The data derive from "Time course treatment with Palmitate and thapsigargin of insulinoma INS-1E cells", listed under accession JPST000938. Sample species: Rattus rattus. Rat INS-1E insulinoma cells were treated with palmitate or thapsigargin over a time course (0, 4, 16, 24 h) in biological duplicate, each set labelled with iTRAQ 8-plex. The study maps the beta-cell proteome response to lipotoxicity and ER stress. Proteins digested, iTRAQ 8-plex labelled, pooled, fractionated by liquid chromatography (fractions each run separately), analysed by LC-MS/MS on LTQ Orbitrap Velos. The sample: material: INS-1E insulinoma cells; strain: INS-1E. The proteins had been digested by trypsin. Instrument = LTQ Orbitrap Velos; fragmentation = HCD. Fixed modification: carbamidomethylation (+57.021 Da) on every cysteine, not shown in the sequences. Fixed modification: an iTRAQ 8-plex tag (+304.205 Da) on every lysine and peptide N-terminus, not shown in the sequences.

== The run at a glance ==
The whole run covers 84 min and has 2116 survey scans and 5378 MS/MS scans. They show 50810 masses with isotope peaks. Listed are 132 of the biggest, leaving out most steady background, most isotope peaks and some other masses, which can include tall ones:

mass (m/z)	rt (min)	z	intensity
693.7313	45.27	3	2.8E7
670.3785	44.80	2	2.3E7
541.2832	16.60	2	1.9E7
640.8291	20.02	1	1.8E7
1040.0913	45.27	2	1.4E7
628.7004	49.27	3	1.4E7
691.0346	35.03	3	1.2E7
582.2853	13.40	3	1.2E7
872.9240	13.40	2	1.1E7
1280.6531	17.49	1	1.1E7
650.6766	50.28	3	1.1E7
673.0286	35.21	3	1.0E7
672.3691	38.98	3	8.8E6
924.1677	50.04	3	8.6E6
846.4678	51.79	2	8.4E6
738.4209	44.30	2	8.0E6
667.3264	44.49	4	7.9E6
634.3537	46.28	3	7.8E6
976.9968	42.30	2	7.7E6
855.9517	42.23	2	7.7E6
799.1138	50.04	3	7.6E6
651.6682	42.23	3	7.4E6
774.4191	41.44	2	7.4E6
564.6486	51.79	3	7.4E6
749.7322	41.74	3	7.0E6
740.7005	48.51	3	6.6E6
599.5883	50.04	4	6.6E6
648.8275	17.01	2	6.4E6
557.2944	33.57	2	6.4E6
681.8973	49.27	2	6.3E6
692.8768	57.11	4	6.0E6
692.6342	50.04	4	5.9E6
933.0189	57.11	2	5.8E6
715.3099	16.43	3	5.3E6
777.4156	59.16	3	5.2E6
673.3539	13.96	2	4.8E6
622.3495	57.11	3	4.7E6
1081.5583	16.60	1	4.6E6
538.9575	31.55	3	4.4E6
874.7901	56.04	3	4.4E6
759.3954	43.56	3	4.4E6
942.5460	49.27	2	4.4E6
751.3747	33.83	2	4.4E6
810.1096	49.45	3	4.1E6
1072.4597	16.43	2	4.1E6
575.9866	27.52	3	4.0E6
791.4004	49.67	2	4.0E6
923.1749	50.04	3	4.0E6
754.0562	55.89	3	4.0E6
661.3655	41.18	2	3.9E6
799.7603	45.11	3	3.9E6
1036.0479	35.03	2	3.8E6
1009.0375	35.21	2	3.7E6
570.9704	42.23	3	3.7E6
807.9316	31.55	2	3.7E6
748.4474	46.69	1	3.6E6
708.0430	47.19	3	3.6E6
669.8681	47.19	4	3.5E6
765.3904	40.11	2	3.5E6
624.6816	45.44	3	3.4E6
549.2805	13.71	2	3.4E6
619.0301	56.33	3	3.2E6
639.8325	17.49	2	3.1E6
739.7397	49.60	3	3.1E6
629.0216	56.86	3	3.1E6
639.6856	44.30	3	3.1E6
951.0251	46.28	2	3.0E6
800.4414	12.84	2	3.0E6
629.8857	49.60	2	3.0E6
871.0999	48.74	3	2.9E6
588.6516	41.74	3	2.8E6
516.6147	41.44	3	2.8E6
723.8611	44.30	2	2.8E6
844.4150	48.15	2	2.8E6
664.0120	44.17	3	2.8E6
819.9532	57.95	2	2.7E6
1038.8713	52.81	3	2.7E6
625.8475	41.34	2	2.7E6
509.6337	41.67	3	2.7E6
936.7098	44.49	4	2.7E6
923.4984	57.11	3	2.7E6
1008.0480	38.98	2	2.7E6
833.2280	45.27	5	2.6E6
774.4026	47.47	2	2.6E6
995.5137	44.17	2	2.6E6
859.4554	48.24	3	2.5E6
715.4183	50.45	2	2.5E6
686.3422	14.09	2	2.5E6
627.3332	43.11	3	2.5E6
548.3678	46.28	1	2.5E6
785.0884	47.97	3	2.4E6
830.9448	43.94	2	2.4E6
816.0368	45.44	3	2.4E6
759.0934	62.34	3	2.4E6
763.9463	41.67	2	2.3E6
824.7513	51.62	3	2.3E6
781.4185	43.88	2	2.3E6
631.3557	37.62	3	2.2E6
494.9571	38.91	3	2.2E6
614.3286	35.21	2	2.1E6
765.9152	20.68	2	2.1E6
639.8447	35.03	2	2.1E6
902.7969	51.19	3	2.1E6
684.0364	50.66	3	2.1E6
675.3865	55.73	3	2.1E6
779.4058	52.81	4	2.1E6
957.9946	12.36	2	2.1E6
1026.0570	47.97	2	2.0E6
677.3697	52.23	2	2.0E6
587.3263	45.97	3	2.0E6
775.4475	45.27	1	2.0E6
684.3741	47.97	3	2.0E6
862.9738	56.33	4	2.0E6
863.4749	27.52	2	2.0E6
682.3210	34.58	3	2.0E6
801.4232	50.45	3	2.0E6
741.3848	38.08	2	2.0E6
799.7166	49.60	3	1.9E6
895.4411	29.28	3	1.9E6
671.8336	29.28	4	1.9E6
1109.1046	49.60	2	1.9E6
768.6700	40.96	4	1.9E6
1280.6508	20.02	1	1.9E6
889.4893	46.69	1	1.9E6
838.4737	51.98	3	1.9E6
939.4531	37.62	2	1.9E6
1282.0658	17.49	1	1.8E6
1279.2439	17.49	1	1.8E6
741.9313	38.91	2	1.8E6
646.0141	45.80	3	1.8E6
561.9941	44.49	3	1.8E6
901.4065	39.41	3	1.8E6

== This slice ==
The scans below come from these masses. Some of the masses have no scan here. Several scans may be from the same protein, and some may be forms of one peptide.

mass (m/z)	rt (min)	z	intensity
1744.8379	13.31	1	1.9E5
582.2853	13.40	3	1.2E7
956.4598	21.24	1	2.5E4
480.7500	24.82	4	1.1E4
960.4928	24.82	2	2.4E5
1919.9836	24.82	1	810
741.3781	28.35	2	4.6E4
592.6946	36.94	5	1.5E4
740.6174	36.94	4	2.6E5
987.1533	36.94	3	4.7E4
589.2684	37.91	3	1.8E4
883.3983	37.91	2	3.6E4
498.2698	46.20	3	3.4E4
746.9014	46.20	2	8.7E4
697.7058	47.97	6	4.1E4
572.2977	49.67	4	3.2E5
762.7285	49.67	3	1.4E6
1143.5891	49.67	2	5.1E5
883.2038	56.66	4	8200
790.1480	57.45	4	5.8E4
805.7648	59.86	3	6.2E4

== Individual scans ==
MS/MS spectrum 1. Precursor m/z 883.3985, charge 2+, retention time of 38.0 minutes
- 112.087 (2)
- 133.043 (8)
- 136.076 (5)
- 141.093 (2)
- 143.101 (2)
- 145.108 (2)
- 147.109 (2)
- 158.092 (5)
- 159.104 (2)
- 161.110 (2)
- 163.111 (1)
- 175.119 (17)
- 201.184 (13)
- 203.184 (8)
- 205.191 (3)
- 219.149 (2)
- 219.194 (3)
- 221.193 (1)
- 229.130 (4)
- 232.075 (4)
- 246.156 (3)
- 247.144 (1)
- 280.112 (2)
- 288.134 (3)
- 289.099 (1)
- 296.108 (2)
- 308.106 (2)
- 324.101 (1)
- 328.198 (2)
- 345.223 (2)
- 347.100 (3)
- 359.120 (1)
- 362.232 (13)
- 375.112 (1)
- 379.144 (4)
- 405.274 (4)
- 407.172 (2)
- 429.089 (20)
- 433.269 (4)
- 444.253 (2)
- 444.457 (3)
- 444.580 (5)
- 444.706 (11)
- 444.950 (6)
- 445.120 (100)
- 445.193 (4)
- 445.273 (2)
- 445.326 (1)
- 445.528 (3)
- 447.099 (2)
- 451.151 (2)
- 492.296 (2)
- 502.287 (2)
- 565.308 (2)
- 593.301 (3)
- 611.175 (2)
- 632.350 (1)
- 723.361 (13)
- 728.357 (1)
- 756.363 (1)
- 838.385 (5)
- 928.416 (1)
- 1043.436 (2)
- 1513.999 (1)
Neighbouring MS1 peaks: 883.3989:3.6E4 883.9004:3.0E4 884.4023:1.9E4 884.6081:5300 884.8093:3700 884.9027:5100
Peptide matches:
* GACYGDDACFVAR (0.99)
Source protein: Protein phosphatase (Pptc7, A6J1A7, Rattus norvegicus)
Ions assigned: 175.12 (y1), 723.36 (y6), 362.23 (b1), 133.04 (Imm-C(cam)), 838.39 (y7), 136.08 (Imm-Y), 158.09 (y1-NH3), 433.27 (b2), 405.27 (a2), 229.13 (y2-NH3), 379.14 (int ACF), 593.30 (b3), 246.16 (y2), 347.10 (int DAC), 1043.44 (b7), 112.09 (Imm-R-NH3), 565.31 (a3), 451.15 (int YGDD), 328.20 (y3-NH3), 492.30 (y4), 407.17 (int CFV), 345.22 (y3), 359.12 (int GDDA), 756.36 (b4), 928.42 (b6)

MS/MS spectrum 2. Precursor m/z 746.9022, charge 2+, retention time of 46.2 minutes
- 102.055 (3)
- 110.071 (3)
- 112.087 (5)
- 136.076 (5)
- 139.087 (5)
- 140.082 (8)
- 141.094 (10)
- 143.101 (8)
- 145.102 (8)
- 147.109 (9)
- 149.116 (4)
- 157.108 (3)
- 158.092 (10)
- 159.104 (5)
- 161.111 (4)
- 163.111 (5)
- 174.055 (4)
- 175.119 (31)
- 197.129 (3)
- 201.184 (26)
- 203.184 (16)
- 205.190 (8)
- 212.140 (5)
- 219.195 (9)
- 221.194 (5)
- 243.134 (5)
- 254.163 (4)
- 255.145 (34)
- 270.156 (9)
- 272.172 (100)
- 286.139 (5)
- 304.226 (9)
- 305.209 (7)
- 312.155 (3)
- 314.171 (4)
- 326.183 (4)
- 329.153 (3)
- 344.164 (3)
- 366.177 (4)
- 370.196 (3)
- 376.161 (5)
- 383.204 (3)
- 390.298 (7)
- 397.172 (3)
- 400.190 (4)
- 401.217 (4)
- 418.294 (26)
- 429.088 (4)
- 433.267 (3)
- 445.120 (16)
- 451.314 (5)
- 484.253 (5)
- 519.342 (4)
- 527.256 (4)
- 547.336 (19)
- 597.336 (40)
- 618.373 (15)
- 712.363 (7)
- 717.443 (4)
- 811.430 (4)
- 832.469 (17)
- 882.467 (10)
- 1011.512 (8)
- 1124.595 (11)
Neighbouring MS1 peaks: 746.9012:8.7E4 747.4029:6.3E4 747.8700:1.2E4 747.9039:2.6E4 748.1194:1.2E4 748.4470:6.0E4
Peptide matches:
* LEAVDLM(+15.99)EPR (0.99)
Source protein: Lethal(3)malignant brain tumor-like protein 2 (L3mbtl2, Q3MIF2, Rattus norvegicus)
Ions assigned: 272.17 (y2), 597.34 (y5-CH4SO), 255.15 (y2-NH3), 175.12 (y1), 418.29 (b1), 547.34 (b2), 832.47 (b5), 618.37 (b3), 882.47 (y8-CH4SO), 158.09 (y1-NH3), 1011.51 (y9-CH4SO), 305.21 (cleaved tag), 390.30 (a1), 712.36 (y6-CH4SO), 112.09 (Imm-R-NH3), 286.14 (int AVD), 484.25 (y4-CH4SO), 717.44 (b4), 519.34 (a2), 811.43 (y7-CH4SO), 254.16 (y2-H2O), 401.22 (y3), 102.06 (Imm-E), 383.20 (y3-H2O), 157.11 (y1-H2O)

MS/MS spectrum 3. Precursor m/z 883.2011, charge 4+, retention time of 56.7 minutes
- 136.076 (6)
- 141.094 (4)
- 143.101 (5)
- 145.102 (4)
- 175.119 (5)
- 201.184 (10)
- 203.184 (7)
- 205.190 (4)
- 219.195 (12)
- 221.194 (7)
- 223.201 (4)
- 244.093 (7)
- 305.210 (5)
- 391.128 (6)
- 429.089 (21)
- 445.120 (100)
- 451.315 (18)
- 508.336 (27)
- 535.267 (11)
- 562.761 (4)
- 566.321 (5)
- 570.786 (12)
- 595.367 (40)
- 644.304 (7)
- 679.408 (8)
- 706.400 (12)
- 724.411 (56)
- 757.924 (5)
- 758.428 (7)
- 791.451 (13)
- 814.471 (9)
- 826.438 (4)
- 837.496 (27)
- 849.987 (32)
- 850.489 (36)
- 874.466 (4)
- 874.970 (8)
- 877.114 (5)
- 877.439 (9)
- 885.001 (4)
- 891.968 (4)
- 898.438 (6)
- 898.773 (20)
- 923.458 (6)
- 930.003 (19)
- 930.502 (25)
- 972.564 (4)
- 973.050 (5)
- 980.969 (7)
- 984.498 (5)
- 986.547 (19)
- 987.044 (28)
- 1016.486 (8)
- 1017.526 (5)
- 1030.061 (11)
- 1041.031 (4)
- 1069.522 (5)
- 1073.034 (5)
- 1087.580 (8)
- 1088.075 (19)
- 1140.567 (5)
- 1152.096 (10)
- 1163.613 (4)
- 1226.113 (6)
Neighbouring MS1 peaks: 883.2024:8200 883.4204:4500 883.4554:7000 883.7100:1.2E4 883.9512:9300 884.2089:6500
Peptide matches:
* SLTANPELIDRLACLSDEM(+15.99)NEIESGK (0.99)
Source protein: DIS3 homolog, exosome endoribonuclease and 3'-5' exoribonuclease (Dis3, F7EPZ4, Rattus norvegicus)
Ions assigned: 724.41 (y4), 595.37 (y3), 850.49 (b13 2+ isotope), 849.99 (b13 2+), 987.04 (b15 2+ isotope), 508.34 (y2), 837.50 (y5), 930.50 (b14 2+ isotope), 930.00 (b14 2+), 986.55 (b15 2+), 1088.08 (b17 2+ isotope), 451.32 (y1), 791.45 (b5), 706.40 (y4-H2O), 1030.06 (b16 2+), 1152.10 (b18 2+), 814.47 (b12 2+), 1087.58 (b17 2+), 758.43 (b11 2+ isotope), 391.13 (int EM(+15.99)N), 305.21 (cleaved tag), 757.92 (b11 2+), 1163.61 (y8-CH4SO)

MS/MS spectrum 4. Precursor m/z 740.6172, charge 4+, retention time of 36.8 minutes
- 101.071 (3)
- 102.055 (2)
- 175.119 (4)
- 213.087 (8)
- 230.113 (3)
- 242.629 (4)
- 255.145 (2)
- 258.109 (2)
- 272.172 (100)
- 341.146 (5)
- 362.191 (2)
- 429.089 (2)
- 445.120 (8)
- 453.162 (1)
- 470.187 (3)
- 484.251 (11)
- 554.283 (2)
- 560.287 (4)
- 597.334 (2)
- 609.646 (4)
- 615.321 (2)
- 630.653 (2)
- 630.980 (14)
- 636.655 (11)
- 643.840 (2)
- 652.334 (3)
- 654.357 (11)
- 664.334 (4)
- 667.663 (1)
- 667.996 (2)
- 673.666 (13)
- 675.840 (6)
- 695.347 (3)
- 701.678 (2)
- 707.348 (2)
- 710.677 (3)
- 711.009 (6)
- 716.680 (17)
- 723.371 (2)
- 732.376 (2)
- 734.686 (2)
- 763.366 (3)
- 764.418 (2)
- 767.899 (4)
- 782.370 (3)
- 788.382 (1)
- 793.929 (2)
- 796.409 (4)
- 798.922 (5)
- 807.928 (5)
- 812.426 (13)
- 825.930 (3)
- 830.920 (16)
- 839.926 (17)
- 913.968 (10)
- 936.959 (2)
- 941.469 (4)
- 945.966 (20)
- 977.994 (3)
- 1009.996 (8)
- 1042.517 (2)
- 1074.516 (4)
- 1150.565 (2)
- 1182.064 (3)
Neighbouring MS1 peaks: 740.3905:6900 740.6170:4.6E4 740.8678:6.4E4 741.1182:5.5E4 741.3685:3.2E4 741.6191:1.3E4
Peptide matches:
* RM(+15.99)DEQRVDLAGSPDQEASGLPDPR (0.99)
Source protein: G-protein-signaling modulator 1 (Gpsm1, Q9R080, Rattus norvegicus)
Ions assigned: 272.17 (y2), 945.97 (b14 2+), 716.68 (b16 3+), 839.93 (b12 2+), 830.92 (b12-H2O 2+), 630.98 (b14 3+), 812.43 (y8), 673.67 (b15 3+), 654.36 (y6), 484.25 (y4), 1010.00 (b15 2+), 213.09 (int PD), 675.84 (b8 2+), 341.15 (int PDQ), 175.12 (y1), 941.47 (y9), 1074.52 (b16 2+), 560.29 (b12 3+), 796.41 (b11 2+), 242.63 (y4 2+), 767.90 (b10 2+), 230.11 (int EQ-CO), 1182.06 (b19 2+), 470.19 (int PDQE), 101.07 (Imm-Q), 102.06 (Imm-E), 255.15 (y2-NH3), 723.37 (b3), 258.11 (int EQ), 362.19 (b3 2+), 597.33 (y5), 732.38 (b9 2+), 936.96 (b14-H2O 2+), 788.38 (b19 3+)

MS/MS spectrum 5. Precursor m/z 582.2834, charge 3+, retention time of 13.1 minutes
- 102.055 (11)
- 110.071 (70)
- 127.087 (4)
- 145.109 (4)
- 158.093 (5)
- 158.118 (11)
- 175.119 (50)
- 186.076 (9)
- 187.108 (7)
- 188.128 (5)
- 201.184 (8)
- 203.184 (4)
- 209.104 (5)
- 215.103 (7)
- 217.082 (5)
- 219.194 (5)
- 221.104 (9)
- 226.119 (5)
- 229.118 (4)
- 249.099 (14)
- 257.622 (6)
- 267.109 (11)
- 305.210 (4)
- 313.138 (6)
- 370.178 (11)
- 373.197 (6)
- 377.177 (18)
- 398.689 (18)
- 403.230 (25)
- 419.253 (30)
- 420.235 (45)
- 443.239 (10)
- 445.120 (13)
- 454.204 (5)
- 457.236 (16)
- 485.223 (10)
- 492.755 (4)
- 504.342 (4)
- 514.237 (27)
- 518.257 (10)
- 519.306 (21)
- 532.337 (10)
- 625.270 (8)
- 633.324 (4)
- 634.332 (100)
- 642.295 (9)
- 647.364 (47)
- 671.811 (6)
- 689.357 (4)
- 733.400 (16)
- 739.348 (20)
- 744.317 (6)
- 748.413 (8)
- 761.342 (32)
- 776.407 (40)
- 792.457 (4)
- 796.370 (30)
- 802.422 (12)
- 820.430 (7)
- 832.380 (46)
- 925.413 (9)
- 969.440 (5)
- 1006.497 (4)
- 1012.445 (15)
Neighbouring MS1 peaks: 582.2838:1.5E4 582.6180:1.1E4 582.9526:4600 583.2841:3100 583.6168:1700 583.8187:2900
Peptide matches:
* DVDVSEGPQHSDR (0.99)
Source protein: Lipopolysaccharide-responsive and beige-like anchor protein (Lrba, A0A0G2JYR4, Rattus norvegicus)
Ions assigned: 634.33 (b3), 110.07 (Imm-H), 175.12 (y1), 420.24 (b1), 796.37 (y7), 514.24 (y4), 519.31 (b2), 739.35 (y6), 377.18 (y3), 398.69 (y7 2+), 733.40 (b4), 1012.45 (y9), 802.42 (b5-H2O), 102.06 (Imm-E), 370.18 (y6 2+), 642.30 (y5), 925.41 (y8), 625.27 (y5-NH3), 820.43 (b5), 215.10 (int VD), 187.11 (int VS), 257.62 (y4 2+), 313.14 (y5-NH3 2+), 454.20 (y8-H2O 2+), 217.08 (int SE), 226.12 (int PQ), 158.09 (y1-NH3), 1006.50 (b7), 305.21 (cleaved tag)

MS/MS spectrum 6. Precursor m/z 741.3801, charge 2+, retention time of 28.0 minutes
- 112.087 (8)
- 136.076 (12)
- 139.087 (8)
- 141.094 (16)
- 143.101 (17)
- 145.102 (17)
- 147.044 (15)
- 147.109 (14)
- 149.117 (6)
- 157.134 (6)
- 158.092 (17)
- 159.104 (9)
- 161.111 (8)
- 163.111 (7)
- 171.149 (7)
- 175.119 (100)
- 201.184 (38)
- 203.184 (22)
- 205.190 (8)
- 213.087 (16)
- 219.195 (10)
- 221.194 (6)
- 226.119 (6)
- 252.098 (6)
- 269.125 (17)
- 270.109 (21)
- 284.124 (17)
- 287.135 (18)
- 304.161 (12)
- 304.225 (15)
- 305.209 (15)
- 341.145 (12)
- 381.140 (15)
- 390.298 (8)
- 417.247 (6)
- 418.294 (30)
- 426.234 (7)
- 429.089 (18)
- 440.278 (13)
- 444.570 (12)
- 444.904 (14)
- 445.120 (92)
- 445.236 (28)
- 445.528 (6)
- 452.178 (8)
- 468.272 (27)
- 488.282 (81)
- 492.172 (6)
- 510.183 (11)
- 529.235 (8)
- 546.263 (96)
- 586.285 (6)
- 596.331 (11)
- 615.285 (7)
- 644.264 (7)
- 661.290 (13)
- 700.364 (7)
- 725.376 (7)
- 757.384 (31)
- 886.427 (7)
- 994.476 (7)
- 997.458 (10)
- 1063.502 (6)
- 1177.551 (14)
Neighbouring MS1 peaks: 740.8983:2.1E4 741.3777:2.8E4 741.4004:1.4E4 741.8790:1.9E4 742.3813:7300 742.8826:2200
Peptide matches:
* YQEGPDAIER (0.99)
Source protein: G-protein-signaling modulator 1 (Gpsm1, Q9R080, Rattus norvegicus)
Ions assigned: 175.12 (y1), 488.28 (y4), 757.38 (y7), 468.27 (b1), 270.11 (int GPD), 287.14 (y2-NH3), 158.09 (y1-NH3), 284.12 (int EGP), 305.21 (cleaved tag), 440.28 (a1), 341.15 (int GPDA), 136.08 (Imm-Y), 304.16 (y2), 596.33 (b2), 997.46 (y9-NH3), 112.09 (Imm-R-NH3), 994.48 (b6), 700.36 (y6), 886.43 (y8), 725.38 (b3), 586.29 (y5-NH3), 417.25 (y3)

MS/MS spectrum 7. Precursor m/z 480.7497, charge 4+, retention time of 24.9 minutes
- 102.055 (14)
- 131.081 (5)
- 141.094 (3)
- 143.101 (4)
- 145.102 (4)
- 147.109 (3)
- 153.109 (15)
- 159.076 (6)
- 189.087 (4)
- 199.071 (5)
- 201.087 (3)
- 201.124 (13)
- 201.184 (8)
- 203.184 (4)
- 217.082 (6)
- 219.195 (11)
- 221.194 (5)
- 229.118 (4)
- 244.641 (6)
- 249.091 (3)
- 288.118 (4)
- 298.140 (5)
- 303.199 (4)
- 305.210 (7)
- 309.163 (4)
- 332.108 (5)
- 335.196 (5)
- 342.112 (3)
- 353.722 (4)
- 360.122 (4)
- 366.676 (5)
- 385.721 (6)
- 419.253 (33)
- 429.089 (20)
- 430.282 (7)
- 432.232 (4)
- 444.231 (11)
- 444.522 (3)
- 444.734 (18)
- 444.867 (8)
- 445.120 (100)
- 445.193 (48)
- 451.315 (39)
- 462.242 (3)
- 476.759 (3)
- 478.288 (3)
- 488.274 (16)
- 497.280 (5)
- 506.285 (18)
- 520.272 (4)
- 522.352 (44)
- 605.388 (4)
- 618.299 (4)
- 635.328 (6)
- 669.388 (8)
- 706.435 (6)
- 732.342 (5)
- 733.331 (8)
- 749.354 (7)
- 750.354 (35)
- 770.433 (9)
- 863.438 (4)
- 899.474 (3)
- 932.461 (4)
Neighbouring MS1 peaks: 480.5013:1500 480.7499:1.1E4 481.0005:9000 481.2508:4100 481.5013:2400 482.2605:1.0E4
Peptide matches:
* NSEDLSAETM(+15.99)AK (0.99)
Source protein: Protein phosphatase methylesterase 1 (Ppme1, Q4FZT2, Rattus norvegicus)
Ions assigned: 445.19 (int SEDL), 522.35 (y2), 451.32 (y1), 750.35 (b4), 419.25 (b1), 506.29 (b2), 488.27 (b2-H2O), 102.06 (Imm-E), 770.43 (y4), 669.39 (y3), 733.33 (b4-NH3), 305.21 (cleaved tag), 385.72 (y4 2+), 706.44 (y4-CH4SO), 635.33 (b3), 732.34 (b4-H2O), 335.20 (y3 2+), 332.11 (int SED), 605.39 (y3-CH4SO), 353.72 (y4-CH4SO 2+), 520.27 (y7-H2O 2+), 863.44 (b5), 288.12 (int SAE), 932.46 (b6-H2O), 618.30 (b3-NH3), 303.20 (y3-CH4SO 2+), 899.47 (y5), 478.29 (a2), 476.76 (y6-H2O 2+)

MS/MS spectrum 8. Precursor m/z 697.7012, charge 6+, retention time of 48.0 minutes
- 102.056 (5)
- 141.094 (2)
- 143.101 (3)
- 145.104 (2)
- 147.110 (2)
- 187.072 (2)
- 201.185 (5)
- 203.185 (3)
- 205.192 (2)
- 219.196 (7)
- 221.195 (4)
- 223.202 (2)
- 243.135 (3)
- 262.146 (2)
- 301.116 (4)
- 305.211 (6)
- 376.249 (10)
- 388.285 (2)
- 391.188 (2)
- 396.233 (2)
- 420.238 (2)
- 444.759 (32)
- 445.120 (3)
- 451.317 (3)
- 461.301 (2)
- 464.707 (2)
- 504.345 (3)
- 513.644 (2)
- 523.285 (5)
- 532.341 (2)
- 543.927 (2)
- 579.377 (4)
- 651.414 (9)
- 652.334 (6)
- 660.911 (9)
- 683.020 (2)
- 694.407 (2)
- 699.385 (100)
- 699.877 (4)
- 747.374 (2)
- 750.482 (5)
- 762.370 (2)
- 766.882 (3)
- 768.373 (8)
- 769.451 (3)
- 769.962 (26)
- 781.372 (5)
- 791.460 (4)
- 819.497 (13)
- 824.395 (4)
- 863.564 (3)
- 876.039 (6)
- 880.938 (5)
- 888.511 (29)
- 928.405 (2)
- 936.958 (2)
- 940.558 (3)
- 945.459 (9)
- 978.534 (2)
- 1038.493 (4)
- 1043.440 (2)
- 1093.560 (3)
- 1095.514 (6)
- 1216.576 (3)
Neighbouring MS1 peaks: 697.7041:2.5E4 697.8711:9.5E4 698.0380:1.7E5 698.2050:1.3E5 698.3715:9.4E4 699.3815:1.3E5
Peptide matches:
* AM(+15.99)EEM(+15.99)NGKDLEGENIEIVFAKPPDQK (0.90)
Source protein: Heterogeneous nuclear ribonucleoprotein Q (Syncrip, Q7TP47, Rattus norvegicus)
Ions assigned: 444.76 (y5 2+), 888.51 (y5), 769.96 (y8 2+), 819.50 (y9 2+), 376.25 (b1), 660.91 (y6 2+), 651.41 (int FAK), 876.04 (y10 2+), 652.33 (b3), 305.21 (cleaved tag), 523.29 (b2), 102.06 (Imm-E), 781.37 (b4), 750.48 (int VFAK), 579.38 (y2), 791.46 (y4), 301.12 (int GEN), 451.32 (y1), 940.56 (y11 2+), 396.23 (y4 2+), 513.64 (y8 3+), 928.41 (b5), 694.41 (y3)

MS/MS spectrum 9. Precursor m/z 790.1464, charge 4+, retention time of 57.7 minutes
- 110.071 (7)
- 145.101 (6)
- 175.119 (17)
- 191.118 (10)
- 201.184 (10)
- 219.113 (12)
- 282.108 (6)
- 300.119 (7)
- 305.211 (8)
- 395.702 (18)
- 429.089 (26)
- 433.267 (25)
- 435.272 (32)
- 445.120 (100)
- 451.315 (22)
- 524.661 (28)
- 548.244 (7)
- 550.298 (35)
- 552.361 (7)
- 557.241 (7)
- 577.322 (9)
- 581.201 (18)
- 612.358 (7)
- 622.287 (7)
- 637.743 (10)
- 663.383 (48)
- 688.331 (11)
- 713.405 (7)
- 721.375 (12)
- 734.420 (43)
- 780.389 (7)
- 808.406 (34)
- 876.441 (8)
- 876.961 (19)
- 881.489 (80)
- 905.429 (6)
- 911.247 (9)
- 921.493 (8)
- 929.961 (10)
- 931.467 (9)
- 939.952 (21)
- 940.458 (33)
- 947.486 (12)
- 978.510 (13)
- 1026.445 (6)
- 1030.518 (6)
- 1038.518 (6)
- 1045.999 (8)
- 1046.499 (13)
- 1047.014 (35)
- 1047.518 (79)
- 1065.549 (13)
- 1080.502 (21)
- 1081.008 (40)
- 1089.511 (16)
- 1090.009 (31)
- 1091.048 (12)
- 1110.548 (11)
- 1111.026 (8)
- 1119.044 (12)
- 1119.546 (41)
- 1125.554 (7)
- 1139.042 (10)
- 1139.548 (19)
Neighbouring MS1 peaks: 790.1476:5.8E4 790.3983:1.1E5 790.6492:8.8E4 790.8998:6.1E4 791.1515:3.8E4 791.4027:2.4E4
Peptide matches:
* QGSSGSLGSPEDSRGTAPDSVFALDFLR (0.99)
Source protein: Surfeit 6 (Surf6, Q5BJZ4, Rattus norvegicus)
Ions assigned: 881.49 (y7), 1047.52 (b9-H2O), 663.38 (y5), 734.42 (y6), 1081.01 (b20-NH3 2+), 550.30 (y4), 1047.01 (y19 2+), 808.41 (b6), 940.46 (b17 2+ isotope), 435.27 (y3), 1090.01 (b20 2+ isotope), 433.27 (b1), 939.95 (b17 2+), 1080.50 (b20-H2O 2+), 1139.55 (b21 2+ isotope), 175.12 (y1), 1089.51 (b20 2+), 1046.50 (b19 2+ isotope), 1065.55 (b9), 978.51 (b8), 1119.04 (y21 2+), 219.11 (int FA), 721.38 (b5), 1110.55 (y21-NH3 2+), 191.12 (int FA-CO), 1139.04 (b21 2+), 577.32 (b3), 921.49 (b7), 305.21 (cleaved tag), 1046.00 (b19 2+), 876.44 (y16 2+), 300.12 (int PDS), 282.11 (int PDS-H2O), 1038.52 (y19-NH3 2+)

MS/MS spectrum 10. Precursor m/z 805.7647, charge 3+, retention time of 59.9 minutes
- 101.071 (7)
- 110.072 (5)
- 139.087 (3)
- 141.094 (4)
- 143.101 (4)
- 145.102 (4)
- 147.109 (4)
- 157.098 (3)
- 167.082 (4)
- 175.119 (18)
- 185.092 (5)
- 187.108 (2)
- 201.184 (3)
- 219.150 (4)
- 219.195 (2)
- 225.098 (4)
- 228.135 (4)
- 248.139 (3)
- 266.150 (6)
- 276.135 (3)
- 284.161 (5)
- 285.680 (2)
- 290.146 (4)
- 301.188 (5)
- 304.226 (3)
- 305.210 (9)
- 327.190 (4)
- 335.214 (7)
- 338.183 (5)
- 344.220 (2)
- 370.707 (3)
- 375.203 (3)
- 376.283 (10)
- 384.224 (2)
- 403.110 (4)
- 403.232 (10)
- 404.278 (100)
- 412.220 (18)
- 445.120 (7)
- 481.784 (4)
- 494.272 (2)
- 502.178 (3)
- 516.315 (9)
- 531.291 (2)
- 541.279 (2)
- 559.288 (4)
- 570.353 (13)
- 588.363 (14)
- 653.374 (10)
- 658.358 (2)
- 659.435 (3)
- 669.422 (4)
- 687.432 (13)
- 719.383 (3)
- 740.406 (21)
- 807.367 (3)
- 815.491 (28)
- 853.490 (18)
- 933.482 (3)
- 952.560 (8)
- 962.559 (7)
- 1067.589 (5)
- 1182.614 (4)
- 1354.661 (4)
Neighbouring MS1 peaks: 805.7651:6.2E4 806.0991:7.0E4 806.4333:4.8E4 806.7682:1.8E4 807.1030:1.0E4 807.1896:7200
Peptide matches:
* VPSVQFVGDDDVLSHILDR (0.99)
Source protein: Origin recognition complex subunit 2 (Orc2, Q75PQ8, Rattus norvegicus)
Ions assigned: 404.28 (b1), 815.49 (b5), 740.41 (y6), 175.12 (y1), 412.22 (int PSVQ), 853.49 (y7), 588.36 (b3), 570.35 (b3-H2O), 687.43 (b4), 403.23 (y3), 376.28 (a1), 653.37 (y5), 516.32 (y4), 305.21 (cleaved tag), 952.56 (y8), 962.56 (b6), 101.07 (Imm-Q), 266.15 (int PSV-H2O), 110.07 (Imm-H), 1067.59 (y9), 185.09 (int PS), 338.18 (int LSH), 284.16 (int PSV), 669.42 (b4-H2O), 559.29 (int PSVQF), 1354.66 (y12), 228.14 (int VQ), 1182.61 (y10), 403.11 (int GDDD), 167.08 (int PS-H2O), 327.19 (y5 2+), 290.15 (y2), 225.10 (int SH), 375.20 (int VQF), 276.14 (int QF), 248.14 (int QF-CO), 370.71 (y6 2+), 659.44 (a4), 157.10 (int VG), 187.11 (int SV), 658.36 (int PSVQFV)

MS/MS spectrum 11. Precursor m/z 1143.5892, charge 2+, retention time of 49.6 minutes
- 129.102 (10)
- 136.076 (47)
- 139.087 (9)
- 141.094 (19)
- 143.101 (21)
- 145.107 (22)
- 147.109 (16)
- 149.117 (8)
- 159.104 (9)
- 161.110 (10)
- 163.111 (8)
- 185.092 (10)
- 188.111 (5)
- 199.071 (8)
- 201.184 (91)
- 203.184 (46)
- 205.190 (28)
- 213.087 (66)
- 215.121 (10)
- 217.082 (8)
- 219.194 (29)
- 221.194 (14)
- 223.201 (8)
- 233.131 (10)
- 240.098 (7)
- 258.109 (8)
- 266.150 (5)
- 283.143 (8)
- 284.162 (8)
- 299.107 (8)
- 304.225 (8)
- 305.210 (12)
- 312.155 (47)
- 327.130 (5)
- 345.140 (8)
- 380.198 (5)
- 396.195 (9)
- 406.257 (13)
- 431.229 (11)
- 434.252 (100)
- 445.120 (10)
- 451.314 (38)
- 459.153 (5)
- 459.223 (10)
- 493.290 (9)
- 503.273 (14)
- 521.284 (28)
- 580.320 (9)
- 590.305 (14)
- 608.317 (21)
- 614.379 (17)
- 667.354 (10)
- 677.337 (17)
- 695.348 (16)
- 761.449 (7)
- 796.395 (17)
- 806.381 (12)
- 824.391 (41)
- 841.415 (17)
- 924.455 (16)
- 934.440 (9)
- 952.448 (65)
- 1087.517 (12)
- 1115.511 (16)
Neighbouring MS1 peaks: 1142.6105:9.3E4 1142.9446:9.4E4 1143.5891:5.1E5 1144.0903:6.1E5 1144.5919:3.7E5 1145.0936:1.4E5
Peptide matches:
* ESSSEQYVPDVFYK (0.99)
Source protein: Nuclear protein localization protein 4 homolog (Nploc4, Q9ES54, Rattus norvegicus)
Ions assigned: 434.25 (b1), 213.09 (int PD), 952.45 (b6), 136.08 (Imm-Y), 312.16 (int VPD), 824.39 (b5), 451.31 (y1), 521.28 (b2), 608.32 (b3), 677.34 (b4-H2O), 796.40 (a5), 614.38 (y2), 924.46 (a6), 695.35 (b4), 1115.51 (b7), 503.27 (b2-H2O), 590.31 (b3-H2O), 406.26 (a1), 305.21 (cleaved tag), 806.38 (b5-H2O), 1087.52 (a7), 667.35 (a4), 185.09 (int PD-CO), 459.22 (int PDVF), 580.32 (a3), 934.44 (b6-H2O), 493.29 (a2), 217.08 (int SE), 199.07 (int SE-H2O), 345.14 (int SEQ), 258.11 (int EQ), 761.45 (y3), 240.10 (int EQ-H2O), 327.13 (int SEQ-H2O)

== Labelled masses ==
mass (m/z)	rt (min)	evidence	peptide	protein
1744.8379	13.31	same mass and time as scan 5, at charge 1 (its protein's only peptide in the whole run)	DVDVSEGPQHSDR	Lrba (rests on one peptide)
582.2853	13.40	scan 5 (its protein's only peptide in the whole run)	DVDVSEGPQHSDR	Lrba (rests on one peptide)
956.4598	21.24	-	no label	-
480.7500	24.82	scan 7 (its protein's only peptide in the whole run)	NSEDLSAETM(+15.99)AK	Ppme1 (rests on one peptide)
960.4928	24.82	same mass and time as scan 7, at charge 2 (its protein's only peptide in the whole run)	NSEDLSAETM(+15.99)AK	Ppme1 (rests on one peptide)
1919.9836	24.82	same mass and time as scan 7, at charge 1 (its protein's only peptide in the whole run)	NSEDLSAETM(+15.99)AK	Ppme1 (rests on one peptide)
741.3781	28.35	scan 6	YQEGPDAIER	Gpsm1
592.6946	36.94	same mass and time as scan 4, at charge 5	RM(+15.99)DEQRVDLAGSPDQEASGLPDPR	Gpsm1
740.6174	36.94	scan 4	RM(+15.99)DEQRVDLAGSPDQEASGLPDPR	Gpsm1
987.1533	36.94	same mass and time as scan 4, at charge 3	RM(+15.99)DEQRVDLAGSPDQEASGLPDPR	Gpsm1
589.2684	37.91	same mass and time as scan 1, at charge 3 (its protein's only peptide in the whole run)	GACYGDDACFVAR	Pptc7 (rests on one peptide)
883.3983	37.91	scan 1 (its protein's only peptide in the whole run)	GACYGDDACFVAR	Pptc7 (rests on one peptide)
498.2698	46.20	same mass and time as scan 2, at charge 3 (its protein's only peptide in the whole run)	LEAVDLM(+15.99)EPR	L3mbtl2 (rests on one peptide)
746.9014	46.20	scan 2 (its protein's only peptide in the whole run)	LEAVDLM(+15.99)EPR	L3mbtl2 (rests on one peptide)
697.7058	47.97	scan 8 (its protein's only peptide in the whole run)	AM(+15.99)EEM(+15.99)NGKDLEGENIEIVFAKPPDQK	Syncrip (rests on one peptide)
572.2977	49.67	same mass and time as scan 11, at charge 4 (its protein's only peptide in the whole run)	ESSSEQYVPDVFYK	Nploc4 (rests on one peptide)
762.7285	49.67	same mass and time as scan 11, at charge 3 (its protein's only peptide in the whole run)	ESSSEQYVPDVFYK	Nploc4 (rests on one peptide)
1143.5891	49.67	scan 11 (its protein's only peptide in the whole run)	ESSSEQYVPDVFYK	Nploc4 (rests on one peptide)
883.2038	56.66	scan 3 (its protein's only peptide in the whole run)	SLTANPELIDRLACLSDEM(+15.99)NEIESGK	Dis3 (rests on one peptide)
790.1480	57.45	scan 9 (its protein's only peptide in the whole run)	QGSSGSLGSPEDSRGTAPDSVFALDFLR	Surf6 (rests on one peptide)
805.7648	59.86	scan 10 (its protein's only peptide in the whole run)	VPSVQFVGDDDVLSHILDR	Orc2 (rests on one peptide)

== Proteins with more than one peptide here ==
- Scans 4 and 6: 2 peptides of G-protein-signaling modulator 1 (Gpsm1, Q9R080, Rattus norvegicus). These scans cover residues 452-461 and 642-665 of its 673 residues.